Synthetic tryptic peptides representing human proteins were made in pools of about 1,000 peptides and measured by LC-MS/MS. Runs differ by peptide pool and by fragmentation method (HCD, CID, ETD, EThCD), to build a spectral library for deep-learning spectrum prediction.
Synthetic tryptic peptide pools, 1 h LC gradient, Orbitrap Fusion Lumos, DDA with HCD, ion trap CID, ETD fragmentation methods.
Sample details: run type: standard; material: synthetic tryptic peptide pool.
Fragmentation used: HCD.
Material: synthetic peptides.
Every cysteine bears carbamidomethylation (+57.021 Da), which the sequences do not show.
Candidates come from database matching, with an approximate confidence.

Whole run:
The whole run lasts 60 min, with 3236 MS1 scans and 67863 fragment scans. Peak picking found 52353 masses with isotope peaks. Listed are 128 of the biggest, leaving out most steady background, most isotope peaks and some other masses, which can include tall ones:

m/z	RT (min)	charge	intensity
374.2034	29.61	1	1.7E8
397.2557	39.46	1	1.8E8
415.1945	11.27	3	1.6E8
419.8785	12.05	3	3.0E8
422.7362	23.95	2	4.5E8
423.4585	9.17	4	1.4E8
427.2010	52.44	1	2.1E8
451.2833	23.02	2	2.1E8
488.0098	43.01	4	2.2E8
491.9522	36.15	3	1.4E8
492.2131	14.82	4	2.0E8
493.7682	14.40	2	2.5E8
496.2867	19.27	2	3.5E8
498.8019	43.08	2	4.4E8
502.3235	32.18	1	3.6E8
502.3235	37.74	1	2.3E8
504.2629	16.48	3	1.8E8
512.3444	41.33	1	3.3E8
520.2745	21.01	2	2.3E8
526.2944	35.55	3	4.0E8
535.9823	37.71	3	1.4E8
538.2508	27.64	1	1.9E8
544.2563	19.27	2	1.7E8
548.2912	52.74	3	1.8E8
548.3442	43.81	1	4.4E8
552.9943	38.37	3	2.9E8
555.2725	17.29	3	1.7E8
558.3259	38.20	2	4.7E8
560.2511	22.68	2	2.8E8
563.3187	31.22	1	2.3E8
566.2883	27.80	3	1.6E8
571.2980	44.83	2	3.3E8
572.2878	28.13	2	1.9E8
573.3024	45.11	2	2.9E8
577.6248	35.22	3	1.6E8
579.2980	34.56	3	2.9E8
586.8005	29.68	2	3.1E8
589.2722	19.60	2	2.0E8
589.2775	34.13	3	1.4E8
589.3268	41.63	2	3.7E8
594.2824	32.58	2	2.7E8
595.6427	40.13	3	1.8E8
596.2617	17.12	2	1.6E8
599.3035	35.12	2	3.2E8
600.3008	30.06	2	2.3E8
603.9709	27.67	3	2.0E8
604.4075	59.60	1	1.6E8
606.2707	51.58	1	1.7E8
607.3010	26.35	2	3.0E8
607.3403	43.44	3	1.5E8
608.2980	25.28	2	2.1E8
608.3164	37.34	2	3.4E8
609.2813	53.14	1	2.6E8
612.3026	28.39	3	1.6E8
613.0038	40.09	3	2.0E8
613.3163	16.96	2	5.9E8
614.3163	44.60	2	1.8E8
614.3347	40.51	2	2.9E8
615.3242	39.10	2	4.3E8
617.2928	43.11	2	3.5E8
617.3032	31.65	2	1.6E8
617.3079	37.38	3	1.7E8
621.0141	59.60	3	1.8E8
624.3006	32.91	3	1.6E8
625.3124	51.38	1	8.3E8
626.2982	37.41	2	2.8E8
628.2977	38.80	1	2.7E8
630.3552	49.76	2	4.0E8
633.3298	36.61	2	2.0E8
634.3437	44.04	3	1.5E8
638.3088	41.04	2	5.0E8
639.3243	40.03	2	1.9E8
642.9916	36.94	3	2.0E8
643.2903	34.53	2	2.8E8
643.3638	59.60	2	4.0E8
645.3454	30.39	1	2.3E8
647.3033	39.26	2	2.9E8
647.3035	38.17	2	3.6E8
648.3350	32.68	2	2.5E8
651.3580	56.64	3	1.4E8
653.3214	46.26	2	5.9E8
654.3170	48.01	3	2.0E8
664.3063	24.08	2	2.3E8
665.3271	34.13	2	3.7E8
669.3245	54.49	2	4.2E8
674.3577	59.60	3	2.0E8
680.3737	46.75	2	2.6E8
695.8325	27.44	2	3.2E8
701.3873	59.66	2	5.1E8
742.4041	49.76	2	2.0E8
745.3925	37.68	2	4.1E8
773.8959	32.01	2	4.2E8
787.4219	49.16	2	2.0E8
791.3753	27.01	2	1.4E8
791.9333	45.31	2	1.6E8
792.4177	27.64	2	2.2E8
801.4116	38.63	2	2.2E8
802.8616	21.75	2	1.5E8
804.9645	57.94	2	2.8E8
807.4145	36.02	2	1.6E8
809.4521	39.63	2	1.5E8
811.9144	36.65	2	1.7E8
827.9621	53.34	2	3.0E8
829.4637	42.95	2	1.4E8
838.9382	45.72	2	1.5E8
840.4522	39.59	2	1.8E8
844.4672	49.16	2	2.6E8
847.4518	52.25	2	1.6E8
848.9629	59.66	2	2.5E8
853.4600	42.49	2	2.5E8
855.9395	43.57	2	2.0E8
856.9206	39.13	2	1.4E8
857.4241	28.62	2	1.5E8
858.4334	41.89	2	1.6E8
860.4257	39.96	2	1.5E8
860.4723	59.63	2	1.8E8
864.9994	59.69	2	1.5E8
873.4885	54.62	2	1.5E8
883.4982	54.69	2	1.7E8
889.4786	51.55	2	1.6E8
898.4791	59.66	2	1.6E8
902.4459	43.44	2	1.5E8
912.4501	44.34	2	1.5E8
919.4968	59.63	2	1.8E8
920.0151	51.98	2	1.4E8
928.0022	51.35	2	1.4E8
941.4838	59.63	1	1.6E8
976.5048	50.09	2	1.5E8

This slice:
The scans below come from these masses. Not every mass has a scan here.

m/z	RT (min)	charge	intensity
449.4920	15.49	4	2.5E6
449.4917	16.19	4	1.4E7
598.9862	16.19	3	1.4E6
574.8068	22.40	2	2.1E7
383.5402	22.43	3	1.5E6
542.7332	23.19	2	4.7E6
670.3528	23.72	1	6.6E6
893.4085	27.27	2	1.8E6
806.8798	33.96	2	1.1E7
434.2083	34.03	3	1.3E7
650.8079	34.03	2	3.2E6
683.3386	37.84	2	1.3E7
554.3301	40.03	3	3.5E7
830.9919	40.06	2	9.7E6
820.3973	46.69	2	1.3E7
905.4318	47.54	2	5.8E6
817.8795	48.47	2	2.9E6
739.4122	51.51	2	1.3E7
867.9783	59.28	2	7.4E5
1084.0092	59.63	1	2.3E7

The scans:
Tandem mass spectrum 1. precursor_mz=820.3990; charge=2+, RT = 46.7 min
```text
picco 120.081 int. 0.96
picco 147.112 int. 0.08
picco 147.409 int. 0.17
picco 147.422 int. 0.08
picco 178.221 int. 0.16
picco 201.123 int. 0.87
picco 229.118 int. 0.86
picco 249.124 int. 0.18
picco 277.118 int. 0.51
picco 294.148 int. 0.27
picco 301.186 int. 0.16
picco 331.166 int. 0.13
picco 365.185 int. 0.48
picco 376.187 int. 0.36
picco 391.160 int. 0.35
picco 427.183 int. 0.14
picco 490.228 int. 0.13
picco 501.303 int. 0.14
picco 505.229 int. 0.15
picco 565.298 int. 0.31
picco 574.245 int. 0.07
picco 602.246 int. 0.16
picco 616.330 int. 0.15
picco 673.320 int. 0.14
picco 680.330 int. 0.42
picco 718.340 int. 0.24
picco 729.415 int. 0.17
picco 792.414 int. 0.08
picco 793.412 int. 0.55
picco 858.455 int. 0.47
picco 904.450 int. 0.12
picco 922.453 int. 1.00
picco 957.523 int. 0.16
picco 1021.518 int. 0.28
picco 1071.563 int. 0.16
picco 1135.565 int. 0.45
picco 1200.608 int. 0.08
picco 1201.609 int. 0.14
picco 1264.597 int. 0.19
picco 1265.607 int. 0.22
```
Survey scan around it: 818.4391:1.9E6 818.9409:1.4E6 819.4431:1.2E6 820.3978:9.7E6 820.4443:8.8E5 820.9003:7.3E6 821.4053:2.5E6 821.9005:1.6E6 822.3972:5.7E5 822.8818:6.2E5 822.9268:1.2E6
Likeliest peptide: DLFENVELDSIAM[Oxidation]K
P(correct): 99%
Annotated peaks: y8 = 922.453, F immonium = 120.081, a2 = 201.123, b2 = 229.118, y7 = 793.412, y2-NH3 = 277.118, y3 = 365.185, y8-CH4SO = 858.455, y10 = 1135.565, y6 = 680.330, b3 = 376.187, FEN internal = 391.160, y5 = 565.298, y9 = 1021.518, y2 = 294.148, b6 = 718.340, y11 M+1 = 1265.607, y11 = 1264.597, y7-CH4SO = 729.415, y3-CH4SO = 301.186, y9-CH4SO = 957.523, b5-NH3 = 602.246, y10-CH4SO = 1071.563, b4 = 505.229, y6-CH4SO = 616.330, y5-CH4SO = 501.303, FENV internal = 490.228, y8-H2O = 904.450, y11-CH4SO = 1200.608, y1 = 147.112

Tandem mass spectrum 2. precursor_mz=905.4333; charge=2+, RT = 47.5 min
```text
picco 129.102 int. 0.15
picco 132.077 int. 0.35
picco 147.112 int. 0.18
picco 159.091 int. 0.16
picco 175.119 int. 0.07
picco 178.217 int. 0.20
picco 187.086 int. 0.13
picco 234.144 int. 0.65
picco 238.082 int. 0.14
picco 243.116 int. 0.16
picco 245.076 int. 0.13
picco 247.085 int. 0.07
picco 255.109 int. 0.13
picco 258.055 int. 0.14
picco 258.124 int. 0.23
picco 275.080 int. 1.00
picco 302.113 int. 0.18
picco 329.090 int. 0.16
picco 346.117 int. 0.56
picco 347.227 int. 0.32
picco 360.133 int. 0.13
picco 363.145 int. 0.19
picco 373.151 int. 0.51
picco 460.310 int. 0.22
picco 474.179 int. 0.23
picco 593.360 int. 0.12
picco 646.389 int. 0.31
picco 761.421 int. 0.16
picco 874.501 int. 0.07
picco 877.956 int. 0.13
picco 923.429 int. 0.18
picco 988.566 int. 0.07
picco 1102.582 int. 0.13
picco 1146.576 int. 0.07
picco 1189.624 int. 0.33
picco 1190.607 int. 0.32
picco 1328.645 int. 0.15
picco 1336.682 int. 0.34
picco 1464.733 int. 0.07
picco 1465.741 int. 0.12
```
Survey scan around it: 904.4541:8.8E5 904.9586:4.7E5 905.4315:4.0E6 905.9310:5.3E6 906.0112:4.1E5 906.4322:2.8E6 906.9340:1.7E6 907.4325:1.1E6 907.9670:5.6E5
Likeliest peptide: NCAQFSNNLDWLISK
P(correct): 99%
Annotated peaks: b2 = 275.080, y2 = 234.144, b3 = 346.117, y11 = 1336.682, y10 = 1189.624, y3 = 347.227, y5 = 646.389, b4 = 474.179, y4 = 460.310, y1 = 147.112, DW internal = 302.113, b3-NH3 = 329.090, y6 = 761.421, W immonium = 159.091, y1-H2O = 129.102, b2-NH3 = 258.055, CAQ internal = 360.133, y9 = 1102.582, y12 M+1 = 1465.741, y7 = 874.501, y12 = 1464.733, a2 = 247.085

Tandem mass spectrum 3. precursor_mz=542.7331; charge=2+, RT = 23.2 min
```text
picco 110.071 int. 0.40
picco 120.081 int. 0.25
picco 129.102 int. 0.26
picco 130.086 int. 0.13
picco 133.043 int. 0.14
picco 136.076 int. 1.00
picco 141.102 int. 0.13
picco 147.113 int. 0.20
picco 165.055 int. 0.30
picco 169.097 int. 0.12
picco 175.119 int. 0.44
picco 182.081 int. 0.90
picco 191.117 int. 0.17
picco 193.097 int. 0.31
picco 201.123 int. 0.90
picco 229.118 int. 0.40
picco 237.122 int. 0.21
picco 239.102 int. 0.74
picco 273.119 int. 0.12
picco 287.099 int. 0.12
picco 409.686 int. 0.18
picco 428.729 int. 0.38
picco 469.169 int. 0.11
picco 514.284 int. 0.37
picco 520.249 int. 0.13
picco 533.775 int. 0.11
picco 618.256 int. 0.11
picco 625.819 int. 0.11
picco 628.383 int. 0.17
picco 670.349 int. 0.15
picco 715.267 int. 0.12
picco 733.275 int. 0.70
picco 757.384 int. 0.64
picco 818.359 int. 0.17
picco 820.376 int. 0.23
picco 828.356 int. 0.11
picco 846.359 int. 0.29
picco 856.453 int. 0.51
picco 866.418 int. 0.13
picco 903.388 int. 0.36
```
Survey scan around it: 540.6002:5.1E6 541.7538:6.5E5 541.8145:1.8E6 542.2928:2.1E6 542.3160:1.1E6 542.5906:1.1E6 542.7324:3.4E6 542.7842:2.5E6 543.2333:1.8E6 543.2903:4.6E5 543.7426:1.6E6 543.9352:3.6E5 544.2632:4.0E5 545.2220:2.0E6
Likeliest peptide: YTSHEDIGY
P(correct): 99%
Annotated peaks: Y immonium = 136.076, DI-CO internal = 201.123, y1 = 182.081, y2 = 239.102, b6 = 733.275, DI internal = 229.118, H immonium = 110.071, b8 = 903.388, b7 = 846.359, a2 = 237.122, a7 = 818.359, b6-H2O = 715.267, SHED internal = 469.169, b5 = 618.256, b7-H2O = 828.356

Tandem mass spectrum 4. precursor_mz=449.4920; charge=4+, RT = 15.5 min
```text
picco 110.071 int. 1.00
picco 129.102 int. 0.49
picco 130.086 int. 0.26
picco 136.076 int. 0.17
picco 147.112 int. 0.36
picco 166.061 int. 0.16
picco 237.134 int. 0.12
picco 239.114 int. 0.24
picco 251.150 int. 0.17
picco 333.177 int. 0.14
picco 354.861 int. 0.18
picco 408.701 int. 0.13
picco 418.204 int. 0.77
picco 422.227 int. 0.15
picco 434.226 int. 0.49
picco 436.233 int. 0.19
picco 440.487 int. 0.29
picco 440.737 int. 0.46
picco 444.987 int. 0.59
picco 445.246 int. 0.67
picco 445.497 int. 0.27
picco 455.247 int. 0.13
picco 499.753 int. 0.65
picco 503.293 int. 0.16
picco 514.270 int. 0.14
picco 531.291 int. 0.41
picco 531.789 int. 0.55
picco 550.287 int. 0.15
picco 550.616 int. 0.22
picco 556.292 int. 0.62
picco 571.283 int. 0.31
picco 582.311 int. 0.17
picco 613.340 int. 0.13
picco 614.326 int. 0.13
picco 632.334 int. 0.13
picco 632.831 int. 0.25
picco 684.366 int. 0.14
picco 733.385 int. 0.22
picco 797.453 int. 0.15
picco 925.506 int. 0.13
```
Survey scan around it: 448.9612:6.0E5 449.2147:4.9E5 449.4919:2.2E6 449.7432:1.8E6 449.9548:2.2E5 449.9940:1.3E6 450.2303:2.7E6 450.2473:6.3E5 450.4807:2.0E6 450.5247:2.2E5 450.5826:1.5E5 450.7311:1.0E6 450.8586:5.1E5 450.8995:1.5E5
Likeliest peptide: RSSSLTTHQIIHTGEK
P(correct): 99%
Annotated peaks: H immonium = 110.071, b4 = 418.204, precursor-H2O 4+ M+1 = 445.246, b9 2+ = 499.753, b10 2+ = 556.292, precursor-H2O 4+ = 444.987, y9 2+ = 531.789, y4 = 434.226, y1-H2O = 129.102, b5 = 531.291, y1 = 147.112, y5 = 571.283, precursor-H2O 4+ M+2 = 445.497, y1-NH3 = 130.086, y11 2+ = 632.831, TH internal = 239.114, b15 3+ M+1 = 550.616, b7 = 733.385, y9 3+ = 354.861, IH internal = 251.150, y10 2+ = 582.311, a5 = 503.293, y11 3+ = 422.227, b15 3+ = 550.287, y7 = 797.453, b5-NH3 = 514.270, y6 = 684.366, y3 = 333.177, y8 = 925.506, b6-H2O = 614.326, b6 = 632.334

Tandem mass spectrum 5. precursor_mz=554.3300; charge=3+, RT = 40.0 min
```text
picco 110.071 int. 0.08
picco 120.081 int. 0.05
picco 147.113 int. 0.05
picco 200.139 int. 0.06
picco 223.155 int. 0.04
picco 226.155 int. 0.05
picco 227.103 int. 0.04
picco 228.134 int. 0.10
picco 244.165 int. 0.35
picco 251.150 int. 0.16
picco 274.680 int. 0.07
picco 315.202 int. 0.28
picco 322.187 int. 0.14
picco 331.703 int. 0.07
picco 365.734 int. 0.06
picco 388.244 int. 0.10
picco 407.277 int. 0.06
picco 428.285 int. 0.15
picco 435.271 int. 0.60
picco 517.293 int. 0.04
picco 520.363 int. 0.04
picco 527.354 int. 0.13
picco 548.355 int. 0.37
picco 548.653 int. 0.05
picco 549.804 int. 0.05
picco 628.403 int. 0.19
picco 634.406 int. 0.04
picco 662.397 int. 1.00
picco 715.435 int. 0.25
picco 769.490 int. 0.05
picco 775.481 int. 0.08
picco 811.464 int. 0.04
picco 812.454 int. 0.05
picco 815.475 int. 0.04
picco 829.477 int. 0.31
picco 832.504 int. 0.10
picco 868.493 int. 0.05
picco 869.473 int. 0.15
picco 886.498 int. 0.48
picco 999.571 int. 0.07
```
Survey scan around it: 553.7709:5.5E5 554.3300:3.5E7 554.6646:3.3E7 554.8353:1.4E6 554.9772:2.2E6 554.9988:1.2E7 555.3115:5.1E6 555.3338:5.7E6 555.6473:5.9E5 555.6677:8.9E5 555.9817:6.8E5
Likeliest peptide: HLAIINLGNSTVIAPK
P(correct): 50%
Other possibilities: HLALINLGNSTVIAPK [50%]
Leucine and isoleucine cannot be told apart here.
Annotated peaks (best match): b6 = 662.397, b4 = 435.271, y9 = 886.498, b5 = 548.355, y2 = 244.165, y8 = 829.477, y3 = 315.202, y7 = 715.435, y6 = 628.403, b2 = 251.150, y4 = 428.285, y9-NH3 = 869.473, b3 = 322.187, y5 = 527.354, IN internal = 228.134, b7 2+ = 388.244, b8 = 832.504, b7 = 775.481, H immonium = 110.071, b5 2+ = 274.680, b6 2+ = 331.703, a4 = 407.277, IN-CO internal = 200.139, y8-NH3 = 812.454, y2-H2O = 226.155, y9-H2O = 868.493, y1 = 147.113, precursor-NH3 3+ = 548.653, a6 = 634.406, a2 = 223.155, b10 2+ = 517.293, a5 = 520.363, b8-NH3 = 815.475, y8-H2O = 811.464

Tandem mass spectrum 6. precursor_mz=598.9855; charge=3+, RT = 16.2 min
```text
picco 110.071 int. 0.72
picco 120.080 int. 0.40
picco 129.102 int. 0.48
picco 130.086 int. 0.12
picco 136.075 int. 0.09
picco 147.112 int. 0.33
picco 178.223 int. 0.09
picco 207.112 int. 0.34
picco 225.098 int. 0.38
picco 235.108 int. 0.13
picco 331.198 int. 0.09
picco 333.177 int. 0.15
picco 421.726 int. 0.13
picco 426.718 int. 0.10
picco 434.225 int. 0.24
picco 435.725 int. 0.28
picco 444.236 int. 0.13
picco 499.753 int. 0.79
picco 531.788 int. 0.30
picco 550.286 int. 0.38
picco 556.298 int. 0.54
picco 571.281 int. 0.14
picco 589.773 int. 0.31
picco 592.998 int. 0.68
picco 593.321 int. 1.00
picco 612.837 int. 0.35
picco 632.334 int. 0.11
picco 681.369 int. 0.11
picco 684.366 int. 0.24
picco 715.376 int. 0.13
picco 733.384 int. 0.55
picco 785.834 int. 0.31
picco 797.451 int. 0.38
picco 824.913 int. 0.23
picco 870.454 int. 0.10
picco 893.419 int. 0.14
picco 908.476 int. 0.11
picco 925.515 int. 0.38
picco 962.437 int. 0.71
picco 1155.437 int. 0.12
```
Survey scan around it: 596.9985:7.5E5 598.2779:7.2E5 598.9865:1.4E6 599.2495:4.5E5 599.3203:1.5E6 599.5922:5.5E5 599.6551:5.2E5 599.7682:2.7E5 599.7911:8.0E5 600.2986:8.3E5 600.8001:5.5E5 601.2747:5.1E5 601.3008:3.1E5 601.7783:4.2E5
Same neutral mass as scan 4, in a different charge state. Shared peaks include that scan's y1, y3, y4, y5, y6, y7, y8 and y9 2+.
Likeliest peptide: RSSSLTTHQIIHTGEK
P(correct): 99%
Annotated peaks: b9 2+ = 499.753, H immonium = 110.071, b7 = 733.384, b10 2+ = 556.298, y1-H2O = 129.102, y8 = 925.515, y7 = 797.451, b11 2+ = 612.837, y1 = 147.112, y9 2+ = 531.788, b8 2+ = 435.725, y6 = 684.366, y4 = 434.225, y3 = 333.177, y5 = 571.281, b7-H2O = 715.376, y1-NH3 = 130.086, b6 = 632.334, y8-NH3 = 908.476, b12 2+ = 681.369, b8-H2O 2+ = 426.718

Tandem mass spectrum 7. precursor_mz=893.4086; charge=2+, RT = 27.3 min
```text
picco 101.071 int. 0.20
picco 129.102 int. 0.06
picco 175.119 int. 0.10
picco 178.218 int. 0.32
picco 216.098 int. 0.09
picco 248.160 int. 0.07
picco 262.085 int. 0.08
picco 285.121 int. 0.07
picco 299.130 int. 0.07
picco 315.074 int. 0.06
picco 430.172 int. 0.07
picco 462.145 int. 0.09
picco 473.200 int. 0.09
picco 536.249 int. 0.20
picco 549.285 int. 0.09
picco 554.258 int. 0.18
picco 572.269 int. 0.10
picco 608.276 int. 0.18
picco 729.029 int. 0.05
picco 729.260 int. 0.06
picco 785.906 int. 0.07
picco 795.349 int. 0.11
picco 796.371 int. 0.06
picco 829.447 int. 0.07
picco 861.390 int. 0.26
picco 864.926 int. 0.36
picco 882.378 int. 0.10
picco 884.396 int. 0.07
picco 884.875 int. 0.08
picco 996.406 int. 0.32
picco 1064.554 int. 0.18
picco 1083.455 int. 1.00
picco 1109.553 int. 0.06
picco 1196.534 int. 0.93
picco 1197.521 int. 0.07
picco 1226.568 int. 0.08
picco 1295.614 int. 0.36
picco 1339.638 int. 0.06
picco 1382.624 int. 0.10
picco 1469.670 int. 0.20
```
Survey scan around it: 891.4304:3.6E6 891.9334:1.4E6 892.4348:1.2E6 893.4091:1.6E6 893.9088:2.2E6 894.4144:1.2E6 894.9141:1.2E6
Likeliest peptide: TSQSSVISNSCVTMER
P(correct): 99%
Annotated peaks: y9 = 1083.455, y10 = 1196.534, y11 = 1295.614, y4 = 536.249, y13 = 1469.670, Q immonium = 101.071, y6 = 795.349, y7 = 882.378, y12 = 1382.624, b6-H2O = 572.269, y1 = 175.119, SQ internal = 216.098, b5-H2O = 473.200, y10 M+1 = 1197.521, b3-H2O = 299.130, precursor-H2O 2+ = 884.396

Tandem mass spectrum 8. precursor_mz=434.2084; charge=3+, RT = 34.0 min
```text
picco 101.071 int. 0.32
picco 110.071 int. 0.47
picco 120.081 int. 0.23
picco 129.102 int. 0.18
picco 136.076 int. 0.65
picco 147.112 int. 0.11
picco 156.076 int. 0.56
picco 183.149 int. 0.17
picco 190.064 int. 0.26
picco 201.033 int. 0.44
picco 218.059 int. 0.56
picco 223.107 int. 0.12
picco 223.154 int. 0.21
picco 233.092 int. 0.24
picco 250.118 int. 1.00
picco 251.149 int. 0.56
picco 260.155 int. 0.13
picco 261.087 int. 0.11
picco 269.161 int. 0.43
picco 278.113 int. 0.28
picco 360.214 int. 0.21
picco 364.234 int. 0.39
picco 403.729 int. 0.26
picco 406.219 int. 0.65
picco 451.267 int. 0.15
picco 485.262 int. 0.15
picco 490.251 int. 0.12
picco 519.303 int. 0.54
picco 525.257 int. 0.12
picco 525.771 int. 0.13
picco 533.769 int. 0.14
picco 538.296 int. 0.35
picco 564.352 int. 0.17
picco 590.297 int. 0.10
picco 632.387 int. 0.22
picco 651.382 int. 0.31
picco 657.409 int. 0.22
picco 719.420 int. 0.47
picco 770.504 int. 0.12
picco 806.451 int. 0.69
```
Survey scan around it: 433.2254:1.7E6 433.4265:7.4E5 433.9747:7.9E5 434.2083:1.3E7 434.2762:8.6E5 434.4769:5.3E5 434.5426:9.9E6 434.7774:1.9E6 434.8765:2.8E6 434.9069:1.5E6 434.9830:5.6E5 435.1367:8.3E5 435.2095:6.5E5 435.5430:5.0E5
Likeliest peptide: GCNYSSLLHIH
P(correct): 99%
Annotated peaks: NY-CO internal = 250.118, y7 = 806.451, Y immonium = 136.076, y3 = 406.219, y1 = 156.076, b2 = 218.059, y2-H2O = 251.149, y4 = 519.303, H immonium = 110.071, y6 = 719.420, y2 = 269.161, LLH internal = 364.234, NY internal = 278.113, a2 = 190.064, y7 2+ = 403.729, y5 = 632.387, y6 2+ = 360.214, y8 2+ = 485.262, SLLH internal = 451.267, y9-NH3 2+ = 533.769, y4 2+ = 260.155

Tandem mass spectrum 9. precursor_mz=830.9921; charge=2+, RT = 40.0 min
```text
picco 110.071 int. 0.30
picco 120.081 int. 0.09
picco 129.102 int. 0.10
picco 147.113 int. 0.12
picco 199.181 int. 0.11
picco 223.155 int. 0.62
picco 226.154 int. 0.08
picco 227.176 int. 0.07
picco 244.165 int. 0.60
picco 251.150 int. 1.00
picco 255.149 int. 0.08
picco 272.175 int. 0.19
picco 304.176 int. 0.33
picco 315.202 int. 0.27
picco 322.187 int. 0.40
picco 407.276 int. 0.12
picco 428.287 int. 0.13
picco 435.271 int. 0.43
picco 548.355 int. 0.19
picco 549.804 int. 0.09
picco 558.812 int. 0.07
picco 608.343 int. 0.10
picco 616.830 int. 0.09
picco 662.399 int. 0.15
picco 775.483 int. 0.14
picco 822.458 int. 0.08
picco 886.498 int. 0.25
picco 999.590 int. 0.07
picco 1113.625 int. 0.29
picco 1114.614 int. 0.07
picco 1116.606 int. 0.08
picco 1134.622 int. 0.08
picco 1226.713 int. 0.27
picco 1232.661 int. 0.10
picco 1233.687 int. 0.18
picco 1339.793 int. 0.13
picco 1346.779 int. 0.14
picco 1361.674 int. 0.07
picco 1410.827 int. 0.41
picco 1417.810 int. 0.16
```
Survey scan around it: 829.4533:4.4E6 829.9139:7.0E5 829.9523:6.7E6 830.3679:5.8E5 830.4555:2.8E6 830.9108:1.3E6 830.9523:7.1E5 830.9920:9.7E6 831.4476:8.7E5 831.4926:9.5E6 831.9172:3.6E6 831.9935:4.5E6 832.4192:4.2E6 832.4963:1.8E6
Likeliest peptide: HLAIINLGNSTVIAPK
P(correct): 50%
Other possibilities: HLALINLGNSTVIAPK [50%]
Leucine and isoleucine cannot be told apart here.
Annotated peaks (best match): b2 = 251.150, a2 = 223.155, y2 = 244.165, b4 = 435.271, y14 = 1410.827, b3 = 322.187, b3-H2O = 304.176, H immonium = 110.071, y11 = 1113.625, y12 = 1226.713, y3 = 315.202, y9 = 886.498, b5 = 548.355, b12 = 1233.687, b14 = 1417.810, b6 = 662.399, b7 = 775.483, b13 = 1346.779, y13 = 1339.793, y4 = 428.287, a4 = 407.276, y1 = 147.113, II-CO internal = 199.181, b12-H2O 2+ = 608.343, y1-H2O = 129.102, y2-H2O = 226.154, b11 = 1134.622, b11-H2O = 1116.606, y10 = 999.590, II internal = 227.176, y11 M+1 = 1114.614, b11-H2O 2+ = 558.812

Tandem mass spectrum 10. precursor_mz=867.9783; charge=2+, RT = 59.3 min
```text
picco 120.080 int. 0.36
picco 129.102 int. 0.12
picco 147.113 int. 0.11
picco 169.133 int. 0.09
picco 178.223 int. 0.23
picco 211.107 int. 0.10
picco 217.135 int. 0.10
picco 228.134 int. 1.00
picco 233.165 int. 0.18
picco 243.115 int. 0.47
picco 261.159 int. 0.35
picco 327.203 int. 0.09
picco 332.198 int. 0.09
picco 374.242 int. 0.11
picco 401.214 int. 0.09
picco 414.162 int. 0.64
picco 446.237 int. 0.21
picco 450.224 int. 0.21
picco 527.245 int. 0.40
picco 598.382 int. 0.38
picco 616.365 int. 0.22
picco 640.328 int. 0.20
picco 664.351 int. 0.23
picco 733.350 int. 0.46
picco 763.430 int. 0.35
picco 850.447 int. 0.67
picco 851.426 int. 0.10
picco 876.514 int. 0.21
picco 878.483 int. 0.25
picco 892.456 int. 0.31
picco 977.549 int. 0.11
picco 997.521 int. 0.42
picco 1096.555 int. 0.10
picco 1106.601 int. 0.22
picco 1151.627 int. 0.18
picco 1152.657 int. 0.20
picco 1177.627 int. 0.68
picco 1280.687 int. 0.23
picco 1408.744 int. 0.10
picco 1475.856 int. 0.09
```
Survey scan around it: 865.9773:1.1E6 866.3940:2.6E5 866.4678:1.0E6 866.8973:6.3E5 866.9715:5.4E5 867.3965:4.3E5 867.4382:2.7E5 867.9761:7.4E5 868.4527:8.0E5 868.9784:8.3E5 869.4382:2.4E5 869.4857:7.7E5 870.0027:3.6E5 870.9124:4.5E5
Likeliest peptide: NLVQEFQIFLENLK
P(correct): 99%
Annotated peaks: b2 = 228.134, F immonium = 120.080, y6 = 763.430, y10 = 1280.687, y5 = 616.365, y7 = 876.514, y1-H2O = 129.102, y3 = 374.242, y1 = 147.113, y11 = 1408.744, b2-NH3 = 211.107, b3 = 327.203

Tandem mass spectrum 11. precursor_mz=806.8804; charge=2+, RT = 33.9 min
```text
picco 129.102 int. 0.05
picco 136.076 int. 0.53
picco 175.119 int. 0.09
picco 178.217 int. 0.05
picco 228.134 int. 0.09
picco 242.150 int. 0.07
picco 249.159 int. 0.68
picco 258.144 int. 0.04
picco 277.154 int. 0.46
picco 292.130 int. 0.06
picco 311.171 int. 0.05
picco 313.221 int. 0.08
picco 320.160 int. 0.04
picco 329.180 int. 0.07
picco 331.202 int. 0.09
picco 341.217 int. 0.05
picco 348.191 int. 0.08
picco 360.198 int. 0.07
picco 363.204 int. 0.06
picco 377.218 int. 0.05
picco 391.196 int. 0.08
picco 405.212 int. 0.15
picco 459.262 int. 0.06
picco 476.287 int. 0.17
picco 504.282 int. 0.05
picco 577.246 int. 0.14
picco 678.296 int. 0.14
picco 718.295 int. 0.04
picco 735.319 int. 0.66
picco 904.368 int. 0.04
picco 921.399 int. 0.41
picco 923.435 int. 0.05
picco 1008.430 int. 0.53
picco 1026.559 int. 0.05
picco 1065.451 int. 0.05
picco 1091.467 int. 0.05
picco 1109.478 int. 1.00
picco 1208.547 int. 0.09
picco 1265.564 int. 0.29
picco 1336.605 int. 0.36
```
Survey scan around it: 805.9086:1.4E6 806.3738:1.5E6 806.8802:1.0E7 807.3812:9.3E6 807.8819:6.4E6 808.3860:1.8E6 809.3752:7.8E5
Likeliest peptide: YLAGVTSWGTGCGQR
P(correct): 99%
Annotated peaks: y10 = 1109.478, a2 = 249.159, y7 = 735.319, y9 = 1008.430, Y immonium = 136.076, b2 = 277.154, y8 = 921.399, y13 = 1336.605, y12 = 1265.564, a5 = 476.287, b4 = 405.212, y6 = 678.296, y5 = 577.246, y1 = 175.119, y11 = 1208.547, AGV internal = 228.134, b3 = 348.191, y3 = 360.198, AGVT internal = 329.180, LAG internal = 242.150, LAGV internal = 341.217, b5 = 504.282, y10-H2O = 1091.467, a4 = 377.218, y7-NH3 = 718.295, y8-NH3 = 904.368, GVT internal = 258.144

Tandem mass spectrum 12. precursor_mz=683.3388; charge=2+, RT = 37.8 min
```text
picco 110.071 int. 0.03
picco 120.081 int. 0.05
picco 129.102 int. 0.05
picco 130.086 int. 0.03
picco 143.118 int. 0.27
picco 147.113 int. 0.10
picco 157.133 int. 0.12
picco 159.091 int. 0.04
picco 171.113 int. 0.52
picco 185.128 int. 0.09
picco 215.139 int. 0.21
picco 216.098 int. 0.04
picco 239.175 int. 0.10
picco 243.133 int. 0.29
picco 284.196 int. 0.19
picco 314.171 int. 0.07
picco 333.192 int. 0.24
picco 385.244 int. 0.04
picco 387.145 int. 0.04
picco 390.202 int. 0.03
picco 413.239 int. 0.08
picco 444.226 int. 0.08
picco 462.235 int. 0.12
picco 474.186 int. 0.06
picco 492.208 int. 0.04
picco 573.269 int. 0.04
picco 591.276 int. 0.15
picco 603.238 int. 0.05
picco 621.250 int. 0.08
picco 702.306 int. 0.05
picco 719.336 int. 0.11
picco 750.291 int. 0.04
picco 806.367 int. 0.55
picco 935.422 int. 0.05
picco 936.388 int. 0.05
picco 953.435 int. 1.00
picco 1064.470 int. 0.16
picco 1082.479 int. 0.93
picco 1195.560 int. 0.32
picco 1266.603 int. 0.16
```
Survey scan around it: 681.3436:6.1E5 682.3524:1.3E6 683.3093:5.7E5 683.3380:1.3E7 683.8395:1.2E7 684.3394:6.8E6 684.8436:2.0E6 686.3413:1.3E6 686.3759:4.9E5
Likeliest peptide: VAIEFSQEEWK
P(correct): 99%
Annotated peaks: y7 = 953.435, y8 = 1082.479, y6 = 806.367, b2 = 171.113, y9 = 1195.560, IE internal = 243.133, a2 = 143.118, y2 = 333.192, IE-CO internal = 215.139, b3 = 284.196, y8-H2O = 1064.470, y10 = 1266.603, y4 = 591.276, AI-CO internal = 157.133, y3 = 462.235, y5 = 719.336, y1 = 147.113, AI internal = 185.128, b4 = 413.239, y3-H2O = 444.226, AIE internal = 314.171, SQEE internal = 474.186, F immonium = 120.081, y5-NH3 = 702.306, y7-H2O = 935.422, y1-H2O = 129.102, a4 = 385.244, EFSQ internal = 492.208, y4-H2O = 573.269, SQ internal = 216.098, W immonium = 159.091, QEE internal = 387.145, IEF internal = 390.202, y1-NH3 = 130.086

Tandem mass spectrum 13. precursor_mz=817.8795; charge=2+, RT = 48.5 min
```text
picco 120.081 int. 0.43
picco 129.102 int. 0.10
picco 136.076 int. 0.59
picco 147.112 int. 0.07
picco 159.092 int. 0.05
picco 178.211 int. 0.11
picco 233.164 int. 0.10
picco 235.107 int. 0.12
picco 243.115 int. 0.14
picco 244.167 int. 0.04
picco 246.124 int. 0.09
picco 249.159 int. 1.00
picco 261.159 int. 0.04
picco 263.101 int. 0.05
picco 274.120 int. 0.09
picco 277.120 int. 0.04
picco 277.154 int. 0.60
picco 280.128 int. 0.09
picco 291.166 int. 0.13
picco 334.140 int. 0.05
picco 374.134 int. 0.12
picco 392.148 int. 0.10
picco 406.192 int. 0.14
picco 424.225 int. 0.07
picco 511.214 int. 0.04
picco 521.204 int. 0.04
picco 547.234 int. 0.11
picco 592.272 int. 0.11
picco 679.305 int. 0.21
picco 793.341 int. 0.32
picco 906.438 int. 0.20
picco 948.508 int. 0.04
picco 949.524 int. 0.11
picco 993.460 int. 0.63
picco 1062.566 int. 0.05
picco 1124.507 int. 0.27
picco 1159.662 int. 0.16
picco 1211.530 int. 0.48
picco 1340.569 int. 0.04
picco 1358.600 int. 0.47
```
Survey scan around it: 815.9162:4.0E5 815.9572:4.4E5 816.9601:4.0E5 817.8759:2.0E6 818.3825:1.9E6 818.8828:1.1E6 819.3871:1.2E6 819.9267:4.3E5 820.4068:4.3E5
Likeliest peptide: YLFSMSLNSWDGSK
P(correct): 99%
Annotated peaks: a2 = 249.159, y9 = 993.460, b2 = 277.154, Y immonium = 136.076, y11 = 1211.530, y12 = 1358.600, F immonium = 120.081, y7 = 793.341, y10 = 1124.507, y6 = 679.305, y8 = 906.438, y4 = 406.192, y3 = 291.166, FS internal = 235.107, y5 = 592.272, LF-CO internal = 233.164, y1-H2O = 129.102, SW internal = 274.120, SW-CO internal = 246.124, y1 = 147.112, b3 = 424.225, W immonium = 159.092, y12-H2O = 1340.569, LF internal = 261.159

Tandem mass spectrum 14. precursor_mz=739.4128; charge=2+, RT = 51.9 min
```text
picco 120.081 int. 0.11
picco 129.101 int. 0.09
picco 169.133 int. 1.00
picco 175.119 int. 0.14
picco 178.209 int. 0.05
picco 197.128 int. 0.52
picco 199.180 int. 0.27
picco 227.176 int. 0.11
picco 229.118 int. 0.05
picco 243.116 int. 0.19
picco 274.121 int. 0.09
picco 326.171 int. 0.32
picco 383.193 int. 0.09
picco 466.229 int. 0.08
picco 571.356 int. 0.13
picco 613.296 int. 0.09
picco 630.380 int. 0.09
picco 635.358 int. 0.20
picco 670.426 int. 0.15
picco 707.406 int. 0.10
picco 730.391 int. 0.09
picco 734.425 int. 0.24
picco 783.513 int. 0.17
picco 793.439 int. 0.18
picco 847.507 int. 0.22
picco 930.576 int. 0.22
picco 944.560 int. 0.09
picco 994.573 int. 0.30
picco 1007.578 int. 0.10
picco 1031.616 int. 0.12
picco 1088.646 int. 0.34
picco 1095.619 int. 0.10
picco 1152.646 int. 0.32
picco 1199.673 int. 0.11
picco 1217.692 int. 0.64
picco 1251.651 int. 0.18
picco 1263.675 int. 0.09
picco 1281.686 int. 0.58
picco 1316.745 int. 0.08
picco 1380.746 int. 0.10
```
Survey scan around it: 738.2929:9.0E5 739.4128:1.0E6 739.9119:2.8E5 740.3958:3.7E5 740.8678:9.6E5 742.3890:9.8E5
Likeliest peptide: PVEGTFLVTM[Oxidation]LVR
P(correct): 90%
Annotated peaks: a2 = 169.133, y11-CH4SO = 1217.692, y11 = 1281.686, b2 = 197.128, y10-CH4SO = 1088.646, b3 = 326.171, y10 = 1152.646, y8 = 994.573, y6 = 734.425, y7 = 847.507, y8-CH4SO = 930.576, y5 = 635.358, y7-CH4SO = 783.513, y6-CH4SO = 670.426, y1 = 175.119, y5-CH4SO = 571.356, y9-CH4SO = 1031.616, F immonium = 120.081, precursor-CH4SO 2+ = 707.406, y12 = 1380.746, y9 = 1095.619, y11-H2O = 1263.675, b4 = 383.193, b6-H2O = 613.296, b5-H2O = 466.229, y12-CH4SO = 1316.745, VE internal = 229.118

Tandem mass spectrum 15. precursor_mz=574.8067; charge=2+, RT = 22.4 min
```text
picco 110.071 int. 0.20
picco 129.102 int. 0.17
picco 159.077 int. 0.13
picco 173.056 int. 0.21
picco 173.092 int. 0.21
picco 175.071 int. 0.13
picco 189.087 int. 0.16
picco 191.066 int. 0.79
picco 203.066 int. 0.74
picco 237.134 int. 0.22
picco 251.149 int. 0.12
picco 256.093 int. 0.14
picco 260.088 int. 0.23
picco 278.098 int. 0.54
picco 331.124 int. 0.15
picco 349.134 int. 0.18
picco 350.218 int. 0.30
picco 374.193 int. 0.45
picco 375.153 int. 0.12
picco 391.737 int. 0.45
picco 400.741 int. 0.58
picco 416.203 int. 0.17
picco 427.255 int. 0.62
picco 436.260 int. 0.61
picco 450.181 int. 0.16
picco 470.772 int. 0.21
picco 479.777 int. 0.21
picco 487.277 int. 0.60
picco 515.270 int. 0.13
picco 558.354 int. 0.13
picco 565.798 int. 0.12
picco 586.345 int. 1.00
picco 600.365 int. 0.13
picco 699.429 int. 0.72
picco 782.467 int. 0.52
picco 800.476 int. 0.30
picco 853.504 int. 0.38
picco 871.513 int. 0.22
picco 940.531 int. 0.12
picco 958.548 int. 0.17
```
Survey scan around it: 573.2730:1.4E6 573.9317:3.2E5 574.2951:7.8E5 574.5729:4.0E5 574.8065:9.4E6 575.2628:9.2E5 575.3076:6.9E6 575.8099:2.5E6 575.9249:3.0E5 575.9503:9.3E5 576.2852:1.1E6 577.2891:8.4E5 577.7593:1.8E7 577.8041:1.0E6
Likeliest peptide: VHHLVLTASDG
P(correct): 99%
Annotated peaks: b5 = 586.345, y2 = 191.066, SD internal = 203.066, b6 = 699.429, b8-H2O 2+ = 427.255, b8 2+ = 436.260, b4 = 487.277, b7 2+ = 400.741, y3 = 278.098, b7-H2O = 782.467, b3 = 374.193, b7-H2O 2+ = 391.737, b8-H2O = 853.504, b7 = 800.476, b6 2+ = 350.218, y3-H2O = 260.088, b2 = 237.134, b8 = 871.513, b9-H2O 2+ = 470.772, b9 2+ = 479.777, TA internal = 173.092, y2-H2O = 173.056, H immonium = 110.071, y4 = 349.134, b9 = 958.548, y5 = 450.181, y4-H2O = 331.124, SD-CO internal = 175.071, AS internal = 159.077, a5 = 558.354, precursor-H2O 2+ = 565.798, HL internal = 251.149, TASD internal = 375.153, b9-H2O = 940.531

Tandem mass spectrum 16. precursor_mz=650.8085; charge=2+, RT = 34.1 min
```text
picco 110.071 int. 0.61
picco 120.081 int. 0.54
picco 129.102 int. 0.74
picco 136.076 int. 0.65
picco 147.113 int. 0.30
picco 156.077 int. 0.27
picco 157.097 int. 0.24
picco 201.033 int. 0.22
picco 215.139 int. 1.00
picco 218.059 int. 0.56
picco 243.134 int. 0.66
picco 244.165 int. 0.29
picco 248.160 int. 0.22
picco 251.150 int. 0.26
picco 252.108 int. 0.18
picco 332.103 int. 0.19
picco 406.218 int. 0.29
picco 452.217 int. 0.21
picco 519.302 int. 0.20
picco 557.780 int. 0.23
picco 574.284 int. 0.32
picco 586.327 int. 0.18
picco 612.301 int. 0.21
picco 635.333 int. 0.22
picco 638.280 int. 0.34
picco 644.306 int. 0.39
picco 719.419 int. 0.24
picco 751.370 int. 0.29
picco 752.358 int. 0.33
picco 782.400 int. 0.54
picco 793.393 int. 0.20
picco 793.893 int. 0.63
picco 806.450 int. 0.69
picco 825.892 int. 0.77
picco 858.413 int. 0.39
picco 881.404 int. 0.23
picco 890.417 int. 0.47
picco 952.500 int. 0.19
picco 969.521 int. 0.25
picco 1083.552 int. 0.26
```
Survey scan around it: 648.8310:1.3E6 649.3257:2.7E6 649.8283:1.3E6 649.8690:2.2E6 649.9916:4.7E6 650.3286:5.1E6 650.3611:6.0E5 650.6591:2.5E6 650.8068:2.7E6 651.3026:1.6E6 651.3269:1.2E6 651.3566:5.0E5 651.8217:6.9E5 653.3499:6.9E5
The same neutral mass as scan 8, in a different charge state and at about the same time. Recurring here: that scan's b2, y1, y3, y4, y6 and y7.
Likeliest peptide: GCNYSSLLHIH
P(correct): 99%
Annotated peaks: y7 = 806.450, Y immonium = 136.076, H immonium = 110.071, b2 = 218.059, y3 = 406.218, y1 = 156.077, y2-H2O = 251.150, y9 = 1083.552, y8 = 969.521, y6 = 719.419, y4 = 519.302, b3 = 332.103

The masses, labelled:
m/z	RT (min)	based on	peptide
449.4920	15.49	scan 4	RSSSLTTHQIIHTGEK
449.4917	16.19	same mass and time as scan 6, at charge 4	RSSSLTTHQIIHTGEK
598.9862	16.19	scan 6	RSSSLTTHQIIHTGEK
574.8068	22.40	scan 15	VHHLVLTASDG
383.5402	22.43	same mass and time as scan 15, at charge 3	VHHLVLTASDG
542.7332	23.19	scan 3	YTSHEDIGY
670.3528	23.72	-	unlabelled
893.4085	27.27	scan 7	TSQSSVISNSCVTMER
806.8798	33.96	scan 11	YLAGVTSWGTGCGQR
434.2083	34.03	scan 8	GCNYSSLLHIH
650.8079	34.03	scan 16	GCNYSSLLHIH
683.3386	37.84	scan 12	VAIEFSQEEWK
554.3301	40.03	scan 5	HLAIINLGNSTVIAPK (I or L uncertain)
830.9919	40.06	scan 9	HLAIINLGNSTVIAPK (I or L uncertain)
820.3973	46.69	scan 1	DLFENVELDSIAM[Oxidation]K
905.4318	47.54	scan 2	NCAQFSNNLDWLISK
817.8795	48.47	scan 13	YLFSMSLNSWDGSK
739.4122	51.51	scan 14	PVEGTFLVTM[Oxidation]LVR
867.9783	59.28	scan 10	NLVQEFQIFLENLK
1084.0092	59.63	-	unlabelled